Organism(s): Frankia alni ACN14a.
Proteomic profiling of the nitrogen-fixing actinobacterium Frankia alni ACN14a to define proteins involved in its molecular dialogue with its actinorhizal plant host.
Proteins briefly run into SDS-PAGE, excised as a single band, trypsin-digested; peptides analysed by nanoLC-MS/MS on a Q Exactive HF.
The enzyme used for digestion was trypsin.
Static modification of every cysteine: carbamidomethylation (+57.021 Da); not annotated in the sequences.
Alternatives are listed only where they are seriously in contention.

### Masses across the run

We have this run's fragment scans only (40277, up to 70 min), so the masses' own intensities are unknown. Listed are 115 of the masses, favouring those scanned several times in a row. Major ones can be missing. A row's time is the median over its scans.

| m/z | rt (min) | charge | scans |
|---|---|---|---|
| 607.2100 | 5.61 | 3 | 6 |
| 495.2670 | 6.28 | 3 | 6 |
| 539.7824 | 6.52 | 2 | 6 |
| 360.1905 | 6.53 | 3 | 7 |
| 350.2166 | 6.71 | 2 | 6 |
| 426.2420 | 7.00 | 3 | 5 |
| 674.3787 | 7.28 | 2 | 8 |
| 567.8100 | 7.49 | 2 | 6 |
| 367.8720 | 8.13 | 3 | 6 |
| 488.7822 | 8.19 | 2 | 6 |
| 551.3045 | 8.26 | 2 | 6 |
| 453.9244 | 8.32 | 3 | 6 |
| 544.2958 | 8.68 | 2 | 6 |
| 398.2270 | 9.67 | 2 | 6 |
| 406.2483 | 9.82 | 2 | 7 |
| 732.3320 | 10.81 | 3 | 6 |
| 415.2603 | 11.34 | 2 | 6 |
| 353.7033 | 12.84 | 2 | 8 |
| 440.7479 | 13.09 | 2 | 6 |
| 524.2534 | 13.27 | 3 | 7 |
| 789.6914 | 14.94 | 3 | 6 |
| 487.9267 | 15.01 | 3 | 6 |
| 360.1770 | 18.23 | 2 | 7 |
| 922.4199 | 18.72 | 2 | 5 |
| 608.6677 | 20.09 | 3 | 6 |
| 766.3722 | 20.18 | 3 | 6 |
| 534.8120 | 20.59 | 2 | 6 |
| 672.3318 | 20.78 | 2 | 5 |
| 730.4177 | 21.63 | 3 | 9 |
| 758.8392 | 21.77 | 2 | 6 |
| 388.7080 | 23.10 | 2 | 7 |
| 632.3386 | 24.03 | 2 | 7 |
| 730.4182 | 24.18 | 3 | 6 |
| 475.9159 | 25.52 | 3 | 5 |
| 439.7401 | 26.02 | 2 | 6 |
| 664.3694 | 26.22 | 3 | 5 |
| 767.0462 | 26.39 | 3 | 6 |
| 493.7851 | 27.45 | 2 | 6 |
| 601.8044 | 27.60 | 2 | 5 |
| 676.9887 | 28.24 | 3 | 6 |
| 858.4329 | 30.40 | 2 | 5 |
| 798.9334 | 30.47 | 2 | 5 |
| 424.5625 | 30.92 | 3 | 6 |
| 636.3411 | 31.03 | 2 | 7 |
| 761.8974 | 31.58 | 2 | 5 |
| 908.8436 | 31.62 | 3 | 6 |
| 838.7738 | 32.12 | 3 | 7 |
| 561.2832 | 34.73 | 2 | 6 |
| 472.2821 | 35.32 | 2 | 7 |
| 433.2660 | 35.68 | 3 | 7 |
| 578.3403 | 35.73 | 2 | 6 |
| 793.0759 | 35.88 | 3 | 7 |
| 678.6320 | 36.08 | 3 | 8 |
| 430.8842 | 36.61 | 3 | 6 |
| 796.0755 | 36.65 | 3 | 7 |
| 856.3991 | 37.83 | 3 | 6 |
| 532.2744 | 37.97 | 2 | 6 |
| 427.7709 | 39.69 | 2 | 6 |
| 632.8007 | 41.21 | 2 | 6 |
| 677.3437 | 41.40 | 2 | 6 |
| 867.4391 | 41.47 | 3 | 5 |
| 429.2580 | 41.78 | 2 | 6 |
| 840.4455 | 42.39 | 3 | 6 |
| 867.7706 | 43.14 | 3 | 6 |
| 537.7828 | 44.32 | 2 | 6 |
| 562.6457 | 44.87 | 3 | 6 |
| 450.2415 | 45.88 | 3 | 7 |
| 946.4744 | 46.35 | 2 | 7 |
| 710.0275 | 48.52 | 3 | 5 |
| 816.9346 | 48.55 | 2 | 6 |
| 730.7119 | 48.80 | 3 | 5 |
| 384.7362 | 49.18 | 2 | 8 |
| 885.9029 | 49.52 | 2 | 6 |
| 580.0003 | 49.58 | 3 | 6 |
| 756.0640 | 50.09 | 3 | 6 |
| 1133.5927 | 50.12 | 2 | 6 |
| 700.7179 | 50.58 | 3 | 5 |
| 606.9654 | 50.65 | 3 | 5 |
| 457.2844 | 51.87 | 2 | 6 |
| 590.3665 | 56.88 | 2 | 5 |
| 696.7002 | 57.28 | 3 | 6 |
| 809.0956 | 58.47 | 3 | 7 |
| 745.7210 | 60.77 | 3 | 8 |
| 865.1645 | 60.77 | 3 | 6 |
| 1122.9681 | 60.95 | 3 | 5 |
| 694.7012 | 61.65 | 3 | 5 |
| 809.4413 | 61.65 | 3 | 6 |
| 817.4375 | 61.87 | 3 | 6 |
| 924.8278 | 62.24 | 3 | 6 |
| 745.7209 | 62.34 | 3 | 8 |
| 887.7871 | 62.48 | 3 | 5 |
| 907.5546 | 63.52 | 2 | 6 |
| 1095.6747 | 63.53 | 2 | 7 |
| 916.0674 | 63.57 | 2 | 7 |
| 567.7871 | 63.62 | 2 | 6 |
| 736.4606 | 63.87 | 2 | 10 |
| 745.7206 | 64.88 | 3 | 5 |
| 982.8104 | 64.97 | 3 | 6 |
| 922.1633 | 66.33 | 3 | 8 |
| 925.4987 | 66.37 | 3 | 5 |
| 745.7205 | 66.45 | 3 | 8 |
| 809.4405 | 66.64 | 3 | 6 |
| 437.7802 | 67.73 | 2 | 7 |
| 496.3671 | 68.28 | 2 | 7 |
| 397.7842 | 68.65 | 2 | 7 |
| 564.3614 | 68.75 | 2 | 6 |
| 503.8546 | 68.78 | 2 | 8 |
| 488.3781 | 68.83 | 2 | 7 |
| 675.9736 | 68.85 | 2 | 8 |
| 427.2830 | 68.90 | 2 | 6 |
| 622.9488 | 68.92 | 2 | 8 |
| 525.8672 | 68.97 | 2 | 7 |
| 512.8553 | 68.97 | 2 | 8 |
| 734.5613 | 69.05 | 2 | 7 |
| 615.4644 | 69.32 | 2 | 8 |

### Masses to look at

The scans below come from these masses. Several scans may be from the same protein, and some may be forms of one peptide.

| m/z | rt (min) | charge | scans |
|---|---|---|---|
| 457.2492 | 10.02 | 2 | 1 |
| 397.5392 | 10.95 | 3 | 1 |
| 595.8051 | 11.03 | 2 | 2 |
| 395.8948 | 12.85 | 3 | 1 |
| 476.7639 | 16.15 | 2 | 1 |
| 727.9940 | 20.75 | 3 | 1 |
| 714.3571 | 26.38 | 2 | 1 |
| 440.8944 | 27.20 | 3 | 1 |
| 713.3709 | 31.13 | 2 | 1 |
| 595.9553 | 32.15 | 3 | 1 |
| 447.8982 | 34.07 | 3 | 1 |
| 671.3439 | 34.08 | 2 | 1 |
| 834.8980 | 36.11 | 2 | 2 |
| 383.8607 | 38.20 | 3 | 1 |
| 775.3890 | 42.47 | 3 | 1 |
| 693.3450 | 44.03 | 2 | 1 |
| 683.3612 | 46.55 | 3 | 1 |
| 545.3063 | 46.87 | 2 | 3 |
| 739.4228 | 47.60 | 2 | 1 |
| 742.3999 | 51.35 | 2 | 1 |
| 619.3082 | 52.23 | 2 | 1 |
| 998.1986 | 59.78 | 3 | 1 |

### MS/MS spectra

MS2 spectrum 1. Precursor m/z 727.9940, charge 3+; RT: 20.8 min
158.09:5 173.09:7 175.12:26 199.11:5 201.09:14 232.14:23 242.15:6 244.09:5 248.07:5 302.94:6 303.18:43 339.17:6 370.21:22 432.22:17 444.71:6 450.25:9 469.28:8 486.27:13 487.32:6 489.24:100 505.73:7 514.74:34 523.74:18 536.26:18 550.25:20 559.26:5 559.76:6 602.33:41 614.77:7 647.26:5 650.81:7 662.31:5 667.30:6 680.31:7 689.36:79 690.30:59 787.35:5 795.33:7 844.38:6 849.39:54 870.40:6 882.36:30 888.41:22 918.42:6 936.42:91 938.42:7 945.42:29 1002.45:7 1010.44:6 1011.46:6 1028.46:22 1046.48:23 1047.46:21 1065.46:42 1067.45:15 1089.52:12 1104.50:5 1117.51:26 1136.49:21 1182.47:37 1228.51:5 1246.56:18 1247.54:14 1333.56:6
Peptide candidates: unassigned

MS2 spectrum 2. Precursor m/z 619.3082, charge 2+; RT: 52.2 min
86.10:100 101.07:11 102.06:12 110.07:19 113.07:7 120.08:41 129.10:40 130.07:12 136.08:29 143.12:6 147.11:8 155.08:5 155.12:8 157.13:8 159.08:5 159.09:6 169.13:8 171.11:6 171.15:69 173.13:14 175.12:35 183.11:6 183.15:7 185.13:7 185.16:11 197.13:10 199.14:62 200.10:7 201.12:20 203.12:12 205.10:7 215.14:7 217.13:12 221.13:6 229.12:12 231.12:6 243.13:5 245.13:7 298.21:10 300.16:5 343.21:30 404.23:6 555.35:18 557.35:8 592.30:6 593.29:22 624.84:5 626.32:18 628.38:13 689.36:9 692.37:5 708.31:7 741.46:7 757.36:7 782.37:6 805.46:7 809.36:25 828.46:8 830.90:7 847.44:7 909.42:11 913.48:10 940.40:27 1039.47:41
Peptide candidates:
* VVVMTDWMTR | 0.99
From: AMP-dependent synthetase/ligase domain-containing protein (FRAAL2358, Q0RN82)
Matched peaks:
y1 175.12
y4 593.29
y5 708.31
y6 809.36
y7 940.40
y8 1039.47
b2 199.14
b3 298.21
a2 171.15
immonium W 159.09

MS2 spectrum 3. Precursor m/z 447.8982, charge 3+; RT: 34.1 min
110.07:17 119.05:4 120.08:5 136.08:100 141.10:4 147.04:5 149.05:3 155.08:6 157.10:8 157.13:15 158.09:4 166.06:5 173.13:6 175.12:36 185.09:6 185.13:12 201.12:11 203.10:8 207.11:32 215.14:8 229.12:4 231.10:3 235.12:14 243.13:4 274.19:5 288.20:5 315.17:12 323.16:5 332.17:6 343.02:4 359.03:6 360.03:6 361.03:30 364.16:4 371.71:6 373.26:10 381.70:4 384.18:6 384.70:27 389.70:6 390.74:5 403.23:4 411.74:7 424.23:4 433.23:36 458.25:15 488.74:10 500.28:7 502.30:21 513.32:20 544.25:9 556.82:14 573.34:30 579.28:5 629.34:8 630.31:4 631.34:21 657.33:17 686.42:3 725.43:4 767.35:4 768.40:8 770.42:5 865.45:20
Peptide candidates:
* YALEPHEVLDR | 0.99
From: Thioredoxin domain-containing protein (FRAAL5492, Q0REI5)
Matched peaks:
y1 175.12
y3 403.23
y4 502.30
y5 631.34
y6 768.40
y6²⁺ 384.70
y7 865.45
y7²⁺ 433.23
y8³⁺ 332.17
y1-NH3 158.09
y7-H2O²⁺ 424.23
y8-H2O²⁺ 488.74
a2 207.11
internal AL-CO 157.13
internal AL 185.13
internal EV-CO 201.12
internal LE-CO 215.14
internal EV 229.12
internal PH 235.12
internal LE 243.13
internal EPH 364.16
immonium H 110.07
immonium Y 136.08

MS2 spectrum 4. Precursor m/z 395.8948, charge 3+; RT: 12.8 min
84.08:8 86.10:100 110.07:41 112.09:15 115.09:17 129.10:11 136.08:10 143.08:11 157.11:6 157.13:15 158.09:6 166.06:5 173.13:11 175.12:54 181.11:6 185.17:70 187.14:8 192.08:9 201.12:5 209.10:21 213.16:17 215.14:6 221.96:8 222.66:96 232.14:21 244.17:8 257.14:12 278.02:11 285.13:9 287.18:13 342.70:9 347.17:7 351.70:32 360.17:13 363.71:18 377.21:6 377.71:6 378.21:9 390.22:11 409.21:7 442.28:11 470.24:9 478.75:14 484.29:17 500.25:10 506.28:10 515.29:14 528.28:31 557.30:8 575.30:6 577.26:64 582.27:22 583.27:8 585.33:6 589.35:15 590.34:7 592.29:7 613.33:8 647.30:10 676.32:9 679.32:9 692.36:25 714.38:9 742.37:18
Peptide candidates:
* LVRDEELRR | 0.99
From: AMP-dependent synthetase/ligase domain-containing protein (FRAAL2358, Q0RN82)
Matched peaks:
y1 175.12
y3²⁺ 222.66
y4²⁺ 287.18
y5²⁺ 351.70
y6²⁺ 409.21
b2 213.16
b4 484.29
b5 613.33
b6 742.37
b8²⁺ 506.28
y1-H2O 157.11
y1-NH3 158.09
y5-H2O²⁺ 342.70
y7-NH3²⁺ 478.75
y8-NH3²⁺ 528.28
a2 185.17
a5 585.33
a6 714.38
p-NH3³⁺ 390.22
internal VRDE 500.25
immonium L/I 86.10
immonium R-NH3 112.09

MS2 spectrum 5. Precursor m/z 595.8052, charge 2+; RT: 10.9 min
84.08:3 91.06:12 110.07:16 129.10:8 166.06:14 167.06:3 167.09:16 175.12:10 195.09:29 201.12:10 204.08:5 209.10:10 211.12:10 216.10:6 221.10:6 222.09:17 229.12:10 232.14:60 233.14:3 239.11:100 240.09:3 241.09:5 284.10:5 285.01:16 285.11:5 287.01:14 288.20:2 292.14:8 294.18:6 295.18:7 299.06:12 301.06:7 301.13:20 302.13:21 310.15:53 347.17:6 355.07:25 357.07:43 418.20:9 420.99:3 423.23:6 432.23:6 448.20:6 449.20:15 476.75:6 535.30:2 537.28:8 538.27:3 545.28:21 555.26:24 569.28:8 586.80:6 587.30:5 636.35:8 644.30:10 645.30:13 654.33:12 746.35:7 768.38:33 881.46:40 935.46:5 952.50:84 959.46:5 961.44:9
Peptide candidates:
* THALNVHADGR | 0.99
From: Oxidoreductase (FRAAL4891, Q0RG57)
Matched peaks:
y1 175.12
y2 232.14
y3 347.17
y4 418.20
y5 555.26
y6 654.33
y7 768.38
y8 881.46
y9 952.50
y9²⁺ 476.75
y10²⁺ 545.28
b2 239.11
b3 310.15
b4 423.23
b5 537.28
b6 636.35
b9 959.46
y8-H2O²⁺ 432.23
y9-NH3 935.46
b2-H2O 221.10
b3-H2O 292.14
a2 211.12
p-H2O²⁺ 586.80
p-NH3²⁺ 587.30
internal HA 209.10
immonium H 110.07

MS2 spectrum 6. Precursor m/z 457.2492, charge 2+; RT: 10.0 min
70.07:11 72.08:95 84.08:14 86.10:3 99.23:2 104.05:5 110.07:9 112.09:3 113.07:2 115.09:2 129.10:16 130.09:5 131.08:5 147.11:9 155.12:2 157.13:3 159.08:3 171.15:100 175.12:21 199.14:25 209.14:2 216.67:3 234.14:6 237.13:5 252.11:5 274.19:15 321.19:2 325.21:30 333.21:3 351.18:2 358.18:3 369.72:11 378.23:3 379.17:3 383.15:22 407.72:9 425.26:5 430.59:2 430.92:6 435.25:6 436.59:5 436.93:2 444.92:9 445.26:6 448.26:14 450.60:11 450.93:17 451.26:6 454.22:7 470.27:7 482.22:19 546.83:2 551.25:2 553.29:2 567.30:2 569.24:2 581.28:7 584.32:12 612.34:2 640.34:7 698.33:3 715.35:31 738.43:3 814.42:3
Peptide candidates:
* VVMNHVSK | 0.99
From: AMP-dependent synthetase/ligase domain-containing protein (FRAAL2358, Q0RN82)
Matched peaks:
y1 147.11
y2 234.14
y3 333.21
y4 470.27
y5 584.32
y6 715.35
y6²⁺ 358.18
y7 814.42
y7²⁺ 407.72
b2 199.14
b5 581.28
y1-H2O 129.10
y1-NH3 130.09
y6-NH3 698.33
a2 171.15
a5 553.29
internal HV-CO 209.14
internal HV 237.13
internal NH 252.11
internal NHV 351.18
internal MNH 383.15
internal VMNH 482.22
immonium V 72.08
immonium K-NH3 84.08
immonium M 104.05
immonium H 110.07

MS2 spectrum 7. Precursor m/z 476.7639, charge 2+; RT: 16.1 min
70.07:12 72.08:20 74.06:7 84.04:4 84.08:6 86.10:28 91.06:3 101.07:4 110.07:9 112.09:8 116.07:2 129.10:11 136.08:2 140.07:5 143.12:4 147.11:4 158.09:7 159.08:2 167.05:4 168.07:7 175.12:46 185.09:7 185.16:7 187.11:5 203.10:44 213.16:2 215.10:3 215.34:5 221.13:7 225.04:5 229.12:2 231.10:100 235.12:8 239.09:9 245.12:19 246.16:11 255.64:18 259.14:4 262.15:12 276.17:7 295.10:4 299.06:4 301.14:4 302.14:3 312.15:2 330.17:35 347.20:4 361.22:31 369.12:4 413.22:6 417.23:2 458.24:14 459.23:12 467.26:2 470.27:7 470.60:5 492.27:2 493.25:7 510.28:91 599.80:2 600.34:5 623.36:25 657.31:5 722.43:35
Peptide candidates:
* TEVLPHTR | 0.99
From: AMP-dependent synthetase/ligase domain-containing protein (FRAAL2358, Q0RN82)
Matched peaks:
y1 175.12
y2 276.17
y3 413.22
y4 510.28
y4²⁺ 255.64
y5 623.36
y6 722.43
b2 231.10
b3 330.17
y1-NH3 158.09
y2-NH3 259.14
y4-H2O 492.27
y4-NH3 493.25
y7-H2O²⁺ 417.23
b3-H2O 312.15
a1 74.06
a2 203.10
internal VL-CO 185.16
internal VL 213.16
internal EV 229.12
internal PH 235.12
immonium P 70.07
immonium V 72.08
immonium E-H2O 84.04
immonium L/I 86.10
immonium H 110.07
immonium R-NH3 112.09

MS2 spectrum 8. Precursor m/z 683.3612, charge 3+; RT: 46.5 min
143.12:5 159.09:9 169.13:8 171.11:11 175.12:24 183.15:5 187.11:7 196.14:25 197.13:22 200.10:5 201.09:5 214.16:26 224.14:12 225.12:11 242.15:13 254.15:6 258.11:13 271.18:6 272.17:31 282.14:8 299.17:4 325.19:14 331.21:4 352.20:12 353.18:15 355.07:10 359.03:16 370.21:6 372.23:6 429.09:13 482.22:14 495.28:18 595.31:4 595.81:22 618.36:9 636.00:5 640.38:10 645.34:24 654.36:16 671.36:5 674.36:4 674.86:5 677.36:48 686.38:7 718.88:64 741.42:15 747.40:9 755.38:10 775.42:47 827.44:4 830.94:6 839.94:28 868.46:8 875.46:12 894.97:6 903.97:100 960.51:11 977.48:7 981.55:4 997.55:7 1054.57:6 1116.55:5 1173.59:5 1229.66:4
Peptide candidates:
* QLGAEIFVGRTEESAATLR | 0.99
From: Oxidoreductase (FRAAL4891, Q0RG57)
Matched peaks:
y1 175.12
y6 618.36
y7 747.40
y9 977.48
y11²⁺ 595.81
y12²⁺ 645.34
y13²⁺ 718.88
y14²⁺ 775.42
y15²⁺ 839.94
y16²⁺ 875.46
y17²⁺ 903.97
y18²⁺ 960.51
b2 242.15
b3 299.17
b4 370.21
y3-NH3 372.23
y10-NH3 1116.55
y11-NH3 1173.59
y15-H2O²⁺ 830.94
y17-H2O²⁺ 894.97
b2-H2O 224.14
b2-NH3 225.12
b3-NH3 282.14
b4-H2O 352.20
b4-NH3 353.18
b5-NH3 482.22
b6-NH3 595.31
b10-NH3 1054.57
a2 214.16
a3 271.18
p-H2O³⁺ 677.36
internal LG-CO 143.12
internal LG 171.11
internal AE 201.09
internal GAE 258.11

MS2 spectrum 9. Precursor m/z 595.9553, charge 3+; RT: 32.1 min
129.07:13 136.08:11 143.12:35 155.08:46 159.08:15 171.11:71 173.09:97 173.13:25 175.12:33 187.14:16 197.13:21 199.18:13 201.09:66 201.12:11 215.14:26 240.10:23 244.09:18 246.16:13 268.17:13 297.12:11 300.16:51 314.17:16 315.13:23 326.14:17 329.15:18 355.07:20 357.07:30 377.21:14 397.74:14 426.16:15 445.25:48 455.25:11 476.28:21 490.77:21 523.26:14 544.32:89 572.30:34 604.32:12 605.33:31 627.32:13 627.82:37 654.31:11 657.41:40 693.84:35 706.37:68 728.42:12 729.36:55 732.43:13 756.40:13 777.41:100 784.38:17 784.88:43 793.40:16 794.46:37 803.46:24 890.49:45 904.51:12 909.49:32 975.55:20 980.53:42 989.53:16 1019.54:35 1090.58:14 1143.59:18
Peptide candidates:
* AEQADQYADHIVAQAR | 0.99
From: AMP-dependent synthetase/ligase domain-containing protein (FRAAL2358, Q0RN82)
Matched peaks:
y1 175.12
y2 246.16
y4 445.25
y5 544.32
y6 657.41
y7 794.46
y7²⁺ 397.74
y8 909.49
y8²⁺ 455.25
y9 980.53
y9²⁺ 490.77
y10 1143.59
y10²⁺ 572.30
y12²⁺ 693.84
y13²⁺ 729.36
y14²⁺ 793.40
b2 201.09
b3 329.15
y11-H2O²⁺ 627.32
y11-NH3²⁺ 627.82
y14-H2O²⁺ 784.38
y14-NH3²⁺ 784.88
a2 173.09
internal VA-CO 143.12
internal VA 171.11
internal DQ 244.09
internal QAD 315.13
immonium Y 136.08
Probable second peptide in the scan: LTATALQTVGSK, charge 2, m/z 595.34; its peaks: b2 215.14, y7 732.43, y8 803.46, y9 904.51, y10 975.55

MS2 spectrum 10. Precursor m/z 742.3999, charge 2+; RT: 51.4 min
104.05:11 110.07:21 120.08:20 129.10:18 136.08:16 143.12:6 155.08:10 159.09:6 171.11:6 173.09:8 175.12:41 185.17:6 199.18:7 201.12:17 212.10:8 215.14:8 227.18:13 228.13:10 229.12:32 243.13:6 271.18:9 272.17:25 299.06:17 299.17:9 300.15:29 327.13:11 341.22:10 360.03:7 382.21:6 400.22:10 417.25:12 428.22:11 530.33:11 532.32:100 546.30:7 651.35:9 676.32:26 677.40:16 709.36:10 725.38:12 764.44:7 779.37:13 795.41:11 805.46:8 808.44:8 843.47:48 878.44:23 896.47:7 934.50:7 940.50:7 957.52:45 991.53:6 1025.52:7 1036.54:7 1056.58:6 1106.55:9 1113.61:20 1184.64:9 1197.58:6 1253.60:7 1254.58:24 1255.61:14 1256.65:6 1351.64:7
Peptide candidates:
* VEAAGVNPVDPFIR | 0.99
From: Oxidoreductase (FRAAL4891, Q0RG57)
Matched peaks:
y1 175.12
y4 532.32
y7 843.47
y8 957.52
y9 1056.58
y10 1113.61
y11 1184.64
b2 229.12
b3 300.15
b5 428.22
y2-NH3 271.18
y8-NH3 940.50
a2 201.12
a5 400.22
internal NP 212.10
internal AGV 228.13
internal AAGV 299.17
immonium F 120.08

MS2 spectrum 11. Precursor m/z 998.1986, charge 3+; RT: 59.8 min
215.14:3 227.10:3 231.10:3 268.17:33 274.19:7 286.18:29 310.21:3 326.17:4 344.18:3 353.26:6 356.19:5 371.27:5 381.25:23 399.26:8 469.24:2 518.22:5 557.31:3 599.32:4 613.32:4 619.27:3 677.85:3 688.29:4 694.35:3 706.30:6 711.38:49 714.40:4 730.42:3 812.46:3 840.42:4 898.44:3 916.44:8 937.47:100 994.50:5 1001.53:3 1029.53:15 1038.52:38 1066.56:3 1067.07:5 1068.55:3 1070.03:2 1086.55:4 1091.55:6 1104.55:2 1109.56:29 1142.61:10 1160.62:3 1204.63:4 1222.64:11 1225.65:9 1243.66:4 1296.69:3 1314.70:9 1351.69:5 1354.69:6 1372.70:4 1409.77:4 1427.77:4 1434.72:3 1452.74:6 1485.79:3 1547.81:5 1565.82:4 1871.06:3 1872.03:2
Peptide candidates:
* ALTIPAYGETSPLILTELATPEPGPGEVR | 0.99
From: Oxidoreductase (FRAAL4891, Q0RG57)
Matched peaks:
y2 274.19
y5 557.31
y7 711.38
y7²⁺ 356.19
y8 840.42
y9 937.47
y9²⁺ 469.24
y10 1038.52
y11 1109.56
y12 1222.64
y13 1351.69
y14 1452.74
y15 1565.82
b3 286.18
b4 399.26
b7 730.42
b11 1104.55
b13 1314.70
b14 1427.77
y7-NH3 694.35
y11-H2O 1091.55
y12-H2O 1204.63
y14-H2O 1434.72
y15-H2O 1547.81
y18-NH3 1872.03
b3-H2O 268.17
b4-H2O 381.25
b11-H2O 1086.55
b13-H2O 1296.69
b14-H2O 1409.77
a4 371.27
internal LT 215.14
internal PE 227.10
internal ET 231.10
internal LTE-H2O 326.17
internal LTE 344.18
internal PAYGE 518.22
internal PAYGET 619.27

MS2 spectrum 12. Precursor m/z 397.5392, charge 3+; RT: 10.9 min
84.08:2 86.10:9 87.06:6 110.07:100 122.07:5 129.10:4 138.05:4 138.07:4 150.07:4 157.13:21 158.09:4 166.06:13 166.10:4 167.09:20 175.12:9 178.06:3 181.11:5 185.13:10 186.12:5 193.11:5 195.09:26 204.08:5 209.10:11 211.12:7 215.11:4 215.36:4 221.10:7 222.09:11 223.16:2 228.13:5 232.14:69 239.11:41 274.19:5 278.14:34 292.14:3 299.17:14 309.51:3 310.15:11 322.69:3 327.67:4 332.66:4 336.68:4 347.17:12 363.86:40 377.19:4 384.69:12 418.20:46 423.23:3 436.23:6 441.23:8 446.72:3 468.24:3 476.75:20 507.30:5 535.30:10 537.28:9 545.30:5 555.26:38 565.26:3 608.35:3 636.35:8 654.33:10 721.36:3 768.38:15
The same neutral mass as scan 5, in a different charge state and at about the same time. Shared peaks include that scan's y1, y2, y3, y4, y5, y6, y7 and y9²⁺.
Peptide candidates:
* THALNVHADGR | 0.99
From: Oxidoreductase (FRAAL4891, Q0RG57)
Matched peaks:
y1 175.12
y2 232.14
y3 347.17
y4 418.20
y5 555.26
y5²⁺ 278.14
y6 654.33
y6²⁺ 327.67
y7 768.38
y7²⁺ 384.69
y8²⁺ 441.23
y9²⁺ 476.75
y10³⁺ 363.86
b2 239.11
b3 310.15
b4 423.23
b5 537.28
b6 636.35
y1-NH3 158.09
y2-NH3 215.11
y9-NH3²⁺ 468.24
b2-H2O 221.10
b3-H2O 292.14
a2 211.12
a6 608.35
internal AL-CO 157.13
internal HA-CO 181.11
internal AL 185.13
internal HA 209.10
internal LN 228.13
internal ALN 299.17
internal HALN 436.23
immonium L/I 86.10
immonium N 87.06
immonium H 110.07

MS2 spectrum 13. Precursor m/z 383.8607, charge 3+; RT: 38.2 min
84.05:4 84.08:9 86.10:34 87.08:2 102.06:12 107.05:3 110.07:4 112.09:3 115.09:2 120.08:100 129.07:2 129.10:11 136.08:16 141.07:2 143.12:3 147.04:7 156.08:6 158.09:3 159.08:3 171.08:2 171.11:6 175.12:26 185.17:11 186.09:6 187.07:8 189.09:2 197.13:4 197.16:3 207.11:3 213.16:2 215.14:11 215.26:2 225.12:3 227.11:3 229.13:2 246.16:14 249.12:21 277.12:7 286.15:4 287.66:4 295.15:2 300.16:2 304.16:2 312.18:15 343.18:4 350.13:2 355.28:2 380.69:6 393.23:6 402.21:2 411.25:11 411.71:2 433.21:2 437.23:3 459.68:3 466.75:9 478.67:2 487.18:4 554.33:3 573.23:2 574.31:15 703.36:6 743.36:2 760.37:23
Peptide candidates:
* FELGEYVHR | 0.99
From: Thioredoxin domain-containing protein (FRAAL5492, Q0REI5)
Matched peaks:
y1 175.12
y2 312.18
y3 411.25
y4 574.31
y4²⁺ 287.66
y5 703.36
y6 760.37
y6²⁺ 380.69
y7²⁺ 437.23
b2 277.12
y1-NH3 158.09
y2-NH3 295.15
y5-H2O²⁺ 343.18
a2 249.12
internal LG-CO 143.12
internal GE-CO 159.08
internal LG 171.11
internal GE 187.07
internal ELG 300.16
internal GEY 350.13
immonium E-H2O 84.05
immonium L/I 86.10
immonium E 102.06
immonium H 110.07
immonium R-NH3 112.09
immonium F 120.08
immonium Y 136.08

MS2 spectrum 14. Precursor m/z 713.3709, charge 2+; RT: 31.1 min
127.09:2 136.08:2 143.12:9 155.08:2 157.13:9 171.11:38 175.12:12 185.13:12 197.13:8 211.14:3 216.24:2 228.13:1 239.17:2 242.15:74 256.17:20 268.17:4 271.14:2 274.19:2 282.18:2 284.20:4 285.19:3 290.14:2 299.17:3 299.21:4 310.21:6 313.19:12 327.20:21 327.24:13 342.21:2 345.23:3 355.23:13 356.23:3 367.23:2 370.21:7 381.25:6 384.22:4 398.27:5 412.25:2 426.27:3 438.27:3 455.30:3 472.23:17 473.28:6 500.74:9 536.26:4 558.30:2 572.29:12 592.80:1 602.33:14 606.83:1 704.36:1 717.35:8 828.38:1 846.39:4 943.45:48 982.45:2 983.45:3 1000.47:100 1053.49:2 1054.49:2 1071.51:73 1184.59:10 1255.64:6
Peptide candidates:
* VAALAGPEDEQAVR | 0.99
From: Oxidoreductase (FRAAL4891, Q0RG57)
Matched peaks:
y1 175.12
y2 274.19
y3 345.23
y4 473.28
y5 602.33
y6 717.35
y7 846.39
y8 943.45
y8²⁺ 472.23
y9 1000.47
y9²⁺ 500.74
y10 1071.51
y10²⁺ 536.26
y11 1184.59
y11²⁺ 592.80
y12 1255.64
b2 171.11
b3 242.15
b4 355.23
b5 426.27
y7-H2O 828.38
y9-H2O 982.45
y9-NH3 983.45
y10-H2O 1053.49
y10-NH3 1054.49
a2 143.12
a4 327.24
a5 398.27
p-H2O²⁺ 704.36
internal GP-CO 127.09
internal GP 155.08
internal AL-CO 157.13
internal AL 185.13
internal AAL 256.17
internal QAV 299.17
internal ALAG 313.19
internal AALA 327.20

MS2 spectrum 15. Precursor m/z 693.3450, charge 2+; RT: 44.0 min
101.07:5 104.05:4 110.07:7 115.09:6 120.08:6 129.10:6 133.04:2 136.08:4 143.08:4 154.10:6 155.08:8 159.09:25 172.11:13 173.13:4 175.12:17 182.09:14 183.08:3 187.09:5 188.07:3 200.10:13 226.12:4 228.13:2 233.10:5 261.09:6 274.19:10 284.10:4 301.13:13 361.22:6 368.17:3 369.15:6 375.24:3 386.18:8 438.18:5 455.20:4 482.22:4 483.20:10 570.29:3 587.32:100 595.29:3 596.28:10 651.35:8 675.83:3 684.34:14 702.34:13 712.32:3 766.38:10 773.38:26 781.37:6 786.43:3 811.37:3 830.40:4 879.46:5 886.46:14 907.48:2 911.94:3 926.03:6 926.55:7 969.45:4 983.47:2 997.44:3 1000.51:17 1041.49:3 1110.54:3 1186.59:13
Peptide candidates:
* QAWNLADPESVR | 0.99
From: Thioredoxin domain-containing protein (FRAAL5492, Q0REI5)
Matched peaks:
y1 175.12
y2 274.19
y3 361.22
y5 587.32
y6 702.34
y7 773.38
y8 886.46
y9 1000.51
y10 1186.59
b2 200.10
b3 386.18
y5-NH3 570.29
y9-NH3 983.47
b2-H2O 182.09
b2-NH3 183.08
b3-H2O 368.17
b3-NH3 369.15
b4-H2O 482.22
b4-NH3 483.20
b5-NH3 596.28
b7-H2O 781.37
a1 101.07
a2 172.11
internal NL 228.13
internal WN 301.13
immonium W 159.09

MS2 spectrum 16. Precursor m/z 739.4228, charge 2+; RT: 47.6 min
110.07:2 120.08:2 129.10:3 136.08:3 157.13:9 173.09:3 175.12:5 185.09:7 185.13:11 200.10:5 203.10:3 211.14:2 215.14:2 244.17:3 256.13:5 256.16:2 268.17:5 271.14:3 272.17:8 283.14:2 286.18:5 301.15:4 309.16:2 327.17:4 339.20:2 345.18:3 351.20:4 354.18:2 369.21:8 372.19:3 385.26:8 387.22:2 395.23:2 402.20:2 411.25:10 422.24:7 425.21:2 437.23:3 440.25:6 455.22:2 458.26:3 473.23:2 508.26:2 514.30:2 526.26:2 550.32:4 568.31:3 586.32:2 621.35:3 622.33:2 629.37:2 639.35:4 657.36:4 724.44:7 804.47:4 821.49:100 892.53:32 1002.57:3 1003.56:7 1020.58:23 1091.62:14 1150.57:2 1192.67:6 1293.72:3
Peptide candidates:
* ALTTAQAPPLELPR | 0.99
From: Thioredoxin domain-containing protein (FRAAL5492, Q0REI5)
Matched peaks:
y1 175.12
y2 272.17
y3 385.26
y4 514.30
y6 724.44
y7 821.49
y7²⁺ 411.25
y8 892.53
y9 1020.58
y10 1091.62
y11 1192.67
y12 1293.72
b2 185.13
b3 286.18
b4 387.22
b5 458.26
b6 586.32
b7 657.36
y7-NH3 804.47
y9-H2O 1002.57
y9-NH3 1003.56
b3-H2O 268.17
b4-H2O 369.21
b5-H2O 440.25
b6-H2O 568.31
b7-H2O 639.35
a2 157.13
internal TA 173.09
internal TT-H2O 185.09
internal AQ 200.10
internal TT 203.10
internal PL 211.14
internal LT 215.14
internal AQA 271.14
internal TAQ-H2O 283.14
internal TAQ 301.15
internal TAQA 372.19
internal TTAQ 402.20

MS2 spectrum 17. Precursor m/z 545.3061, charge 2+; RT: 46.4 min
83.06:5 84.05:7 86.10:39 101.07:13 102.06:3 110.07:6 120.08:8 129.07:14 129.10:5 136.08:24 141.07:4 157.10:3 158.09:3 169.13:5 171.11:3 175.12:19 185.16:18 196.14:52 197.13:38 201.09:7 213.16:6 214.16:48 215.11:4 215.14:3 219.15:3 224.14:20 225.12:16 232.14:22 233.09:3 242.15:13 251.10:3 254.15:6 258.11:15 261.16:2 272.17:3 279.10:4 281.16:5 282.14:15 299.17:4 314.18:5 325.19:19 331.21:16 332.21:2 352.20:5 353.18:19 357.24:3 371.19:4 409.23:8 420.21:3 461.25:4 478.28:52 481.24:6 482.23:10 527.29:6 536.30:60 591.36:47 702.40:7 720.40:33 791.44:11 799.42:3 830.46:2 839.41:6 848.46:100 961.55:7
Compared with scan 8, the neutral mass is about 958.46 Da lighter. Recurring here: that scan's b2, b3 and y1.
Peptide candidates:
* QLGAEIFVGR | 0.99
From: Oxidoreductase (FRAAL4891, Q0RG57)
Matched peaks:
y1 175.12
y2 232.14
y3 331.21
y4 478.28
y5 591.36
y6 720.40
y7 791.44
y8 848.46
y9 961.55
b2 242.15
b3 299.17
y1-NH3 158.09
y2-NH3 215.11
y4-NH3 461.25
y6-H2O 702.40
y8-H2O 830.46
b2-H2O 224.14
b2-NH3 225.12
b3-H2O 281.16
b3-NH3 282.14
b4-H2O 352.20
b4-NH3 353.18
b5-H2O 481.24
b5-NH3 482.23
a1 101.07
a2 214.16
p-H2O²⁺ 536.30
internal GA 129.07
internal VG-CO 129.10
internal VG 157.10
internal LG 171.11
internal AE 201.09
internal GAE 258.11
internal IF 261.16
internal LGAE 371.19
immonium E-H2O 84.05
immonium L/I 86.10
immonium E 102.06
immonium F 120.08

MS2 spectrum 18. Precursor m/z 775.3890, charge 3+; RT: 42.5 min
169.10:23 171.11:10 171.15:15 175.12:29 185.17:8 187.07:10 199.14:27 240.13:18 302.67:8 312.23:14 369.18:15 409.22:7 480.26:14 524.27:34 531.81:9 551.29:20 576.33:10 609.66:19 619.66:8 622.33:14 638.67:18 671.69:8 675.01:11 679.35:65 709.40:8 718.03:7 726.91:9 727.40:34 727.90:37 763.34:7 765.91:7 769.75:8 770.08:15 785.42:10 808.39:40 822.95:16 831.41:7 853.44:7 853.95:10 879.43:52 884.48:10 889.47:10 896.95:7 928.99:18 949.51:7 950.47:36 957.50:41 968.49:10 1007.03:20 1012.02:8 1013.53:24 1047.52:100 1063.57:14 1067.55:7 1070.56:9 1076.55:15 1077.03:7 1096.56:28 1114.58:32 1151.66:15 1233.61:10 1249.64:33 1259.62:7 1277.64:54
Peptide candidates:
* GEVTIREVETYPAAEGAAAYAR | 0.99
From: Oxidoreductase (FRAAL4891, Q0RG57)
Matched peaks:
y1 175.12
y3 409.22
y4 480.26
y5 551.29
y6 622.33
y7 679.35
y8 808.39
y9 879.43
y10 950.47
y11 1047.52
y11²⁺ 524.27
b2 187.07
b7 785.42
b8 884.48
b9 1013.53
b10 1114.58
b11 1277.64
b4-H2O 369.18
b10-H2O 1096.56
a11 1249.64
internal PA 169.10
internal PAA 240.13

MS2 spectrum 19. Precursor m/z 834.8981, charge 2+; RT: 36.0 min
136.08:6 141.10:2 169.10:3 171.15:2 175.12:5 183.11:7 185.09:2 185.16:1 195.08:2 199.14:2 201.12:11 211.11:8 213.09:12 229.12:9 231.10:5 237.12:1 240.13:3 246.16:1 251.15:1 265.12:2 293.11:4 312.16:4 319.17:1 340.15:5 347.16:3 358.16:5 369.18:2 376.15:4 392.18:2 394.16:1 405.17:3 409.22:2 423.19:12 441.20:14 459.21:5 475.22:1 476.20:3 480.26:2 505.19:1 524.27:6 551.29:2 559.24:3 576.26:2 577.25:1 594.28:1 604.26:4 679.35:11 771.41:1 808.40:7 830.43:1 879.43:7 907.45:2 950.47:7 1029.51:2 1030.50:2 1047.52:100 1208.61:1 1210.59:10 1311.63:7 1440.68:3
Against scan 18, the neutral mass is about 655.36 Da lighter. Recurring here: that scan's y4, y5, y7, y8, y9, y10, y11 and y11²⁺. Shifted by that mass: that scan's b8 to 229.12 (b2 here), b9 to 358.16 (b3 here), b10 to 459.21 (b4 here).
Peptide candidates:
* EVETYPAAEGAAAYAR | 0.99
From: Oxidoreductase (FRAAL4891, Q0RG57)
Matched peaks:
y1 175.12
y2 246.16
y3 409.22
y4 480.26
y5 551.29
y7 679.35
y8 808.40
y9 879.43
y10 950.47
y11 1047.52
y11²⁺ 524.27
y12 1210.59
y13 1311.63
y14 1440.68
b2 229.12
b3 358.16
b4 459.21
y11-H2O 1029.51
y11-NH3 1030.50
b2-H2O 211.11
b3-H2O 340.15
b4-H2O 441.20
b5-H2O 604.26
a2 201.12
internal PA-CO 141.10
internal PA 169.10
internal ET-H2O 213.09
internal ET 231.10
internal TY-CO 237.12
internal PAA 240.13
internal TY 265.12
internal PAAE 369.18
internal ETY-H2O 376.15
internal ETY 394.16
immonium Y 136.08

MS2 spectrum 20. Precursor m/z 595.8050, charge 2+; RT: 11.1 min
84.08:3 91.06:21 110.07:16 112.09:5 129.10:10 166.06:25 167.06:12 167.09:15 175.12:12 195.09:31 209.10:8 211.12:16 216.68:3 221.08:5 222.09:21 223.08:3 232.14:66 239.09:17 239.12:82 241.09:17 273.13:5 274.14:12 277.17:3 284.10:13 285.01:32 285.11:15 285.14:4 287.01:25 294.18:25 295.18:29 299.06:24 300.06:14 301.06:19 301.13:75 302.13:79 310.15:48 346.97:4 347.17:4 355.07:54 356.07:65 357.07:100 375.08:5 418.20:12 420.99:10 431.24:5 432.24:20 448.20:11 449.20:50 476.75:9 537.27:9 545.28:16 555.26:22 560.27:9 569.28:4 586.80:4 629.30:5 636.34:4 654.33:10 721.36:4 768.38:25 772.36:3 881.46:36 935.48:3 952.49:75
Same neutral mass as scan 12, in a different charge state and at about the same time. Recurring here: that scan's y1, y2, y3, y4, y5, y6, y7 and y9²⁺.
Peptide candidates:
* THALNVHADGR | 0.99
From: Oxidoreductase (FRAAL4891, Q0RG57)
Matched peaks:
y1 175.12
y2 232.14
y3 347.17
y4 418.20
y5 555.26
y6 654.33
y7 768.38
y8 881.46
y9 952.49
y9²⁺ 476.75
y10²⁺ 545.28
b2 239.12
b3 310.15
b5 537.27
b6 636.34
y9-NH3 935.48
a2 211.12
p-H2O²⁺ 586.80
immonium H 110.07
immonium R-NH3 112.09

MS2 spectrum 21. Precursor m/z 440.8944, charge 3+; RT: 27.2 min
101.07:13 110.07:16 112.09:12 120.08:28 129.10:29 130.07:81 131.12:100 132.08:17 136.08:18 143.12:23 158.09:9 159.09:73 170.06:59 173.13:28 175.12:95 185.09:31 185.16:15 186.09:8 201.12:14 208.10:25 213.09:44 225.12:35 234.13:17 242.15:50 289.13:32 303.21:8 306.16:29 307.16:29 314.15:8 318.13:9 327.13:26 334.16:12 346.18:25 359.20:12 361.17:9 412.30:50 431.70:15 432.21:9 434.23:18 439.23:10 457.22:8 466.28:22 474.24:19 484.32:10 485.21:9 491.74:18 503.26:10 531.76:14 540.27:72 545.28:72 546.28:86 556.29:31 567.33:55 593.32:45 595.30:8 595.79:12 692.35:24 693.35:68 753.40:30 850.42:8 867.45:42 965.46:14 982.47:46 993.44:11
Peptide candidates:
* LQPDNWTYKR | 0.99
From: Thioredoxin domain-containing protein (FRAAL5492, Q0REI5)
Matched peaks:
y1 175.12
y2 303.21
y4 567.33
y5 753.40
y6 867.45
y6²⁺ 434.23
y7 982.47
y7²⁺ 491.74
y8²⁺ 540.27
b2 242.15
y1-NH3 158.09
y6-NH3 850.42
y7-NH3 965.46
y9-H2O²⁺ 595.30
y9-NH3²⁺ 595.79
b2-NH3 225.12
internal PDN 327.13
immonium Q 101.07
immonium R-NH3 112.09
immonium Y 136.08
immonium W 159.09
Probable second peptide in the scan: WFAQGGGR, charge 2, m/z 439.72; its peaks: b2 334.16, y4 346.18, y5 474.24, y6 545.28, y7 692.35

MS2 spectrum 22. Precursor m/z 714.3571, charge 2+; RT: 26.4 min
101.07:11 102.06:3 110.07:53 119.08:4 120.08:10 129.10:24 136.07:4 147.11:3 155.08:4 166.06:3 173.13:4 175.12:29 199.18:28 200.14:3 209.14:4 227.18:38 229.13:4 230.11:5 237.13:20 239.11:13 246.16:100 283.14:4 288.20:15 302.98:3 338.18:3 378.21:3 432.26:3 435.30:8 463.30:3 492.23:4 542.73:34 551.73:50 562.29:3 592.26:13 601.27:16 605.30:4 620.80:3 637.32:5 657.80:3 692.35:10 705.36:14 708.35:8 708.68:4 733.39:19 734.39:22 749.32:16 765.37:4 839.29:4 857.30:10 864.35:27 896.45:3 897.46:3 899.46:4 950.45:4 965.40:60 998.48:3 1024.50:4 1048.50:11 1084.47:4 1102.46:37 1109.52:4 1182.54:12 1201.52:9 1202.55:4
Peptide candidates:
* LLVHTDQEMDAR | 0.90
From: AMP-dependent synthetase/ligase domain-containing protein (FRAAL2358, Q0RN82)
Matched peaks:
y1 175.12
y2 246.16
y4 492.23
y6 749.32
y7 864.35
y8 965.40
y9 1102.46
y9²⁺ 551.73
y10 1201.52
y10²⁺ 601.27
y11²⁺ 657.80
b2 227.18
b4 463.30
b10 1182.54
y2-NH3 229.13
y9-H2O²⁺ 542.73
y10-H2O²⁺ 592.26
a2 199.18
p-H2O²⁺ 705.36
internal VH-CO 209.14
internal VH 237.13
internal HT 239.11
internal VHT 338.18
immonium Q 101.07
immonium E 102.06
immonium H 110.07

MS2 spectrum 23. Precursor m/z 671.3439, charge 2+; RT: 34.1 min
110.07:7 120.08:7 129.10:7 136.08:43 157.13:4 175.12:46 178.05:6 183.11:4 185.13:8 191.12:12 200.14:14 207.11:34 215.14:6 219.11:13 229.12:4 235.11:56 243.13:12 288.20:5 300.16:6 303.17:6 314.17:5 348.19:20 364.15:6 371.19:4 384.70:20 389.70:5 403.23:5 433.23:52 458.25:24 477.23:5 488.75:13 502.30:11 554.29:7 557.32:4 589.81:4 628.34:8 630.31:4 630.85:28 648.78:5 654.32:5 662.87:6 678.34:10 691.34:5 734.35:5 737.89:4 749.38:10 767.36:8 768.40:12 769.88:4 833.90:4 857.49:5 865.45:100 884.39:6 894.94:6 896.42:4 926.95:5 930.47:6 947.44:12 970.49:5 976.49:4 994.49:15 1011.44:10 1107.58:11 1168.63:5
The same neutral mass as scan 3, at another charge and at about the same time. Recurring here: scan 3's y1, y3, y4, y6, y6²⁺, y7 and y7²⁺.
Peptide candidates:
* YALEPHEVLDR | 0.99
From: Thioredoxin domain-containing protein (FRAAL5492, Q0REI5)
Matched peaks:
y1 175.12
y3 403.23
y4 502.30
y6 768.40
y6²⁺ 384.70
y7 865.45
y7²⁺ 433.23
y8 994.49
y9 1107.58
y9²⁺ 554.29
y10²⁺ 589.81
b2 235.11
b3 348.19
b4 477.23
y8-H2O²⁺ 488.75
a2 207.11
internal AL-CO 157.13
internal AL 185.13
internal LE-CO 215.14
internal EV 229.12
internal LE 243.13
internal ALE 314.17
internal PHEVLD 691.34
immonium H 110.07
immonium Y 136.08

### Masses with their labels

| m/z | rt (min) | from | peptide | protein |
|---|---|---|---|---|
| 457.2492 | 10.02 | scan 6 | VVMNHVSK | AMP-dependent synthetase/ligase domain-containing protein (Q0RN82) |
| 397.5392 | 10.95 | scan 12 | THALNVHADGR | Oxidoreductase (Q0RG57) |
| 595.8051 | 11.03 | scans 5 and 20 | THALNVHADGR | Oxidoreductase (Q0RG57) |
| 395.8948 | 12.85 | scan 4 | LVRDEELRR | AMP-dependent synthetase/ligase domain-containing protein (Q0RN82) |
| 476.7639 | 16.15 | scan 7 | TEVLPHTR | AMP-dependent synthetase/ligase domain-containing protein (Q0RN82) |
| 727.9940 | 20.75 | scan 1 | unassigned | - |
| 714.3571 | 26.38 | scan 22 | LLVHTDQEMDAR | AMP-dependent synthetase/ligase domain-containing protein (Q0RN82) |
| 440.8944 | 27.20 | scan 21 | LQPDNWTYKR | Thioredoxin domain-containing protein (Q0REI5) |
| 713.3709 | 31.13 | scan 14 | VAALAGPEDEQAVR | Oxidoreductase (Q0RG57) |
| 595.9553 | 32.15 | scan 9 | AEQADQYADHIVAQAR | AMP-dependent synthetase/ligase domain-containing protein (Q0RN82) |
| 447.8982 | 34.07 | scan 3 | YALEPHEVLDR | Thioredoxin domain-containing protein (Q0REI5) |
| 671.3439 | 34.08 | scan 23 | YALEPHEVLDR | Thioredoxin domain-containing protein (Q0REI5) |
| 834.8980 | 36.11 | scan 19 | EVETYPAAEGAAAYAR | Oxidoreductase (Q0RG57) |
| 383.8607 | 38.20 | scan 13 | FELGEYVHR | Thioredoxin domain-containing protein (Q0REI5) |
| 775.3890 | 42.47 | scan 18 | GEVTIREVETYPAAEGAAAYAR | Oxidoreductase (Q0RG57) |
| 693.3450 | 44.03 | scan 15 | QAWNLADPESVR | Thioredoxin domain-containing protein (Q0REI5) |
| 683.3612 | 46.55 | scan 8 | QLGAEIFVGRTEESAATLR | Oxidoreductase (Q0RG57) |
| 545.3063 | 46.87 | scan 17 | QLGAEIFVGR | Oxidoreductase (Q0RG57) |
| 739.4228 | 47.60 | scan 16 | ALTTAQAPPLELPR | Thioredoxin domain-containing protein (Q0REI5) |
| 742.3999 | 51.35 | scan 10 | VEAAGVNPVDPFIR | Oxidoreductase (Q0RG57) |
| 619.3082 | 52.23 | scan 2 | VVVMTDWMTR | AMP-dependent synthetase/ligase domain-containing protein (Q0RN82) |
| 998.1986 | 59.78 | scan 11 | ALTIPAYGETSPLILTELATPEPGPGEVR | Oxidoreductase (Q0RG57) |

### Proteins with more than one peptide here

- Scans 2, 4, 6, 7, 9 and 22: 6 peptides of AMP-dependent synthetase/ligase domain-containing protein (FRAAL2358, Q0RN82). These scans cover residues 125-146, 199-214, 235-243, 269-276 and 332-339 of its 385 residues.
- Scans 3, 13, 15, 16, 21 and 23: 5 peptides of Thioredoxin domain-containing protein (FRAAL5492, Q0REI5). These scans cover residues 73-86, 252-262, 277-285 and 302-323 of its 350 residues.
- Scans 5, 8, 10, 11, 12, 14, 17, 18, 19 and 20: 8 peptides of Oxidoreductase (FRAAL4891, Q0RG57). These scans cover residues 3-31, 34-47, 174-206, 253-263 and 275-296 of its 310 residues.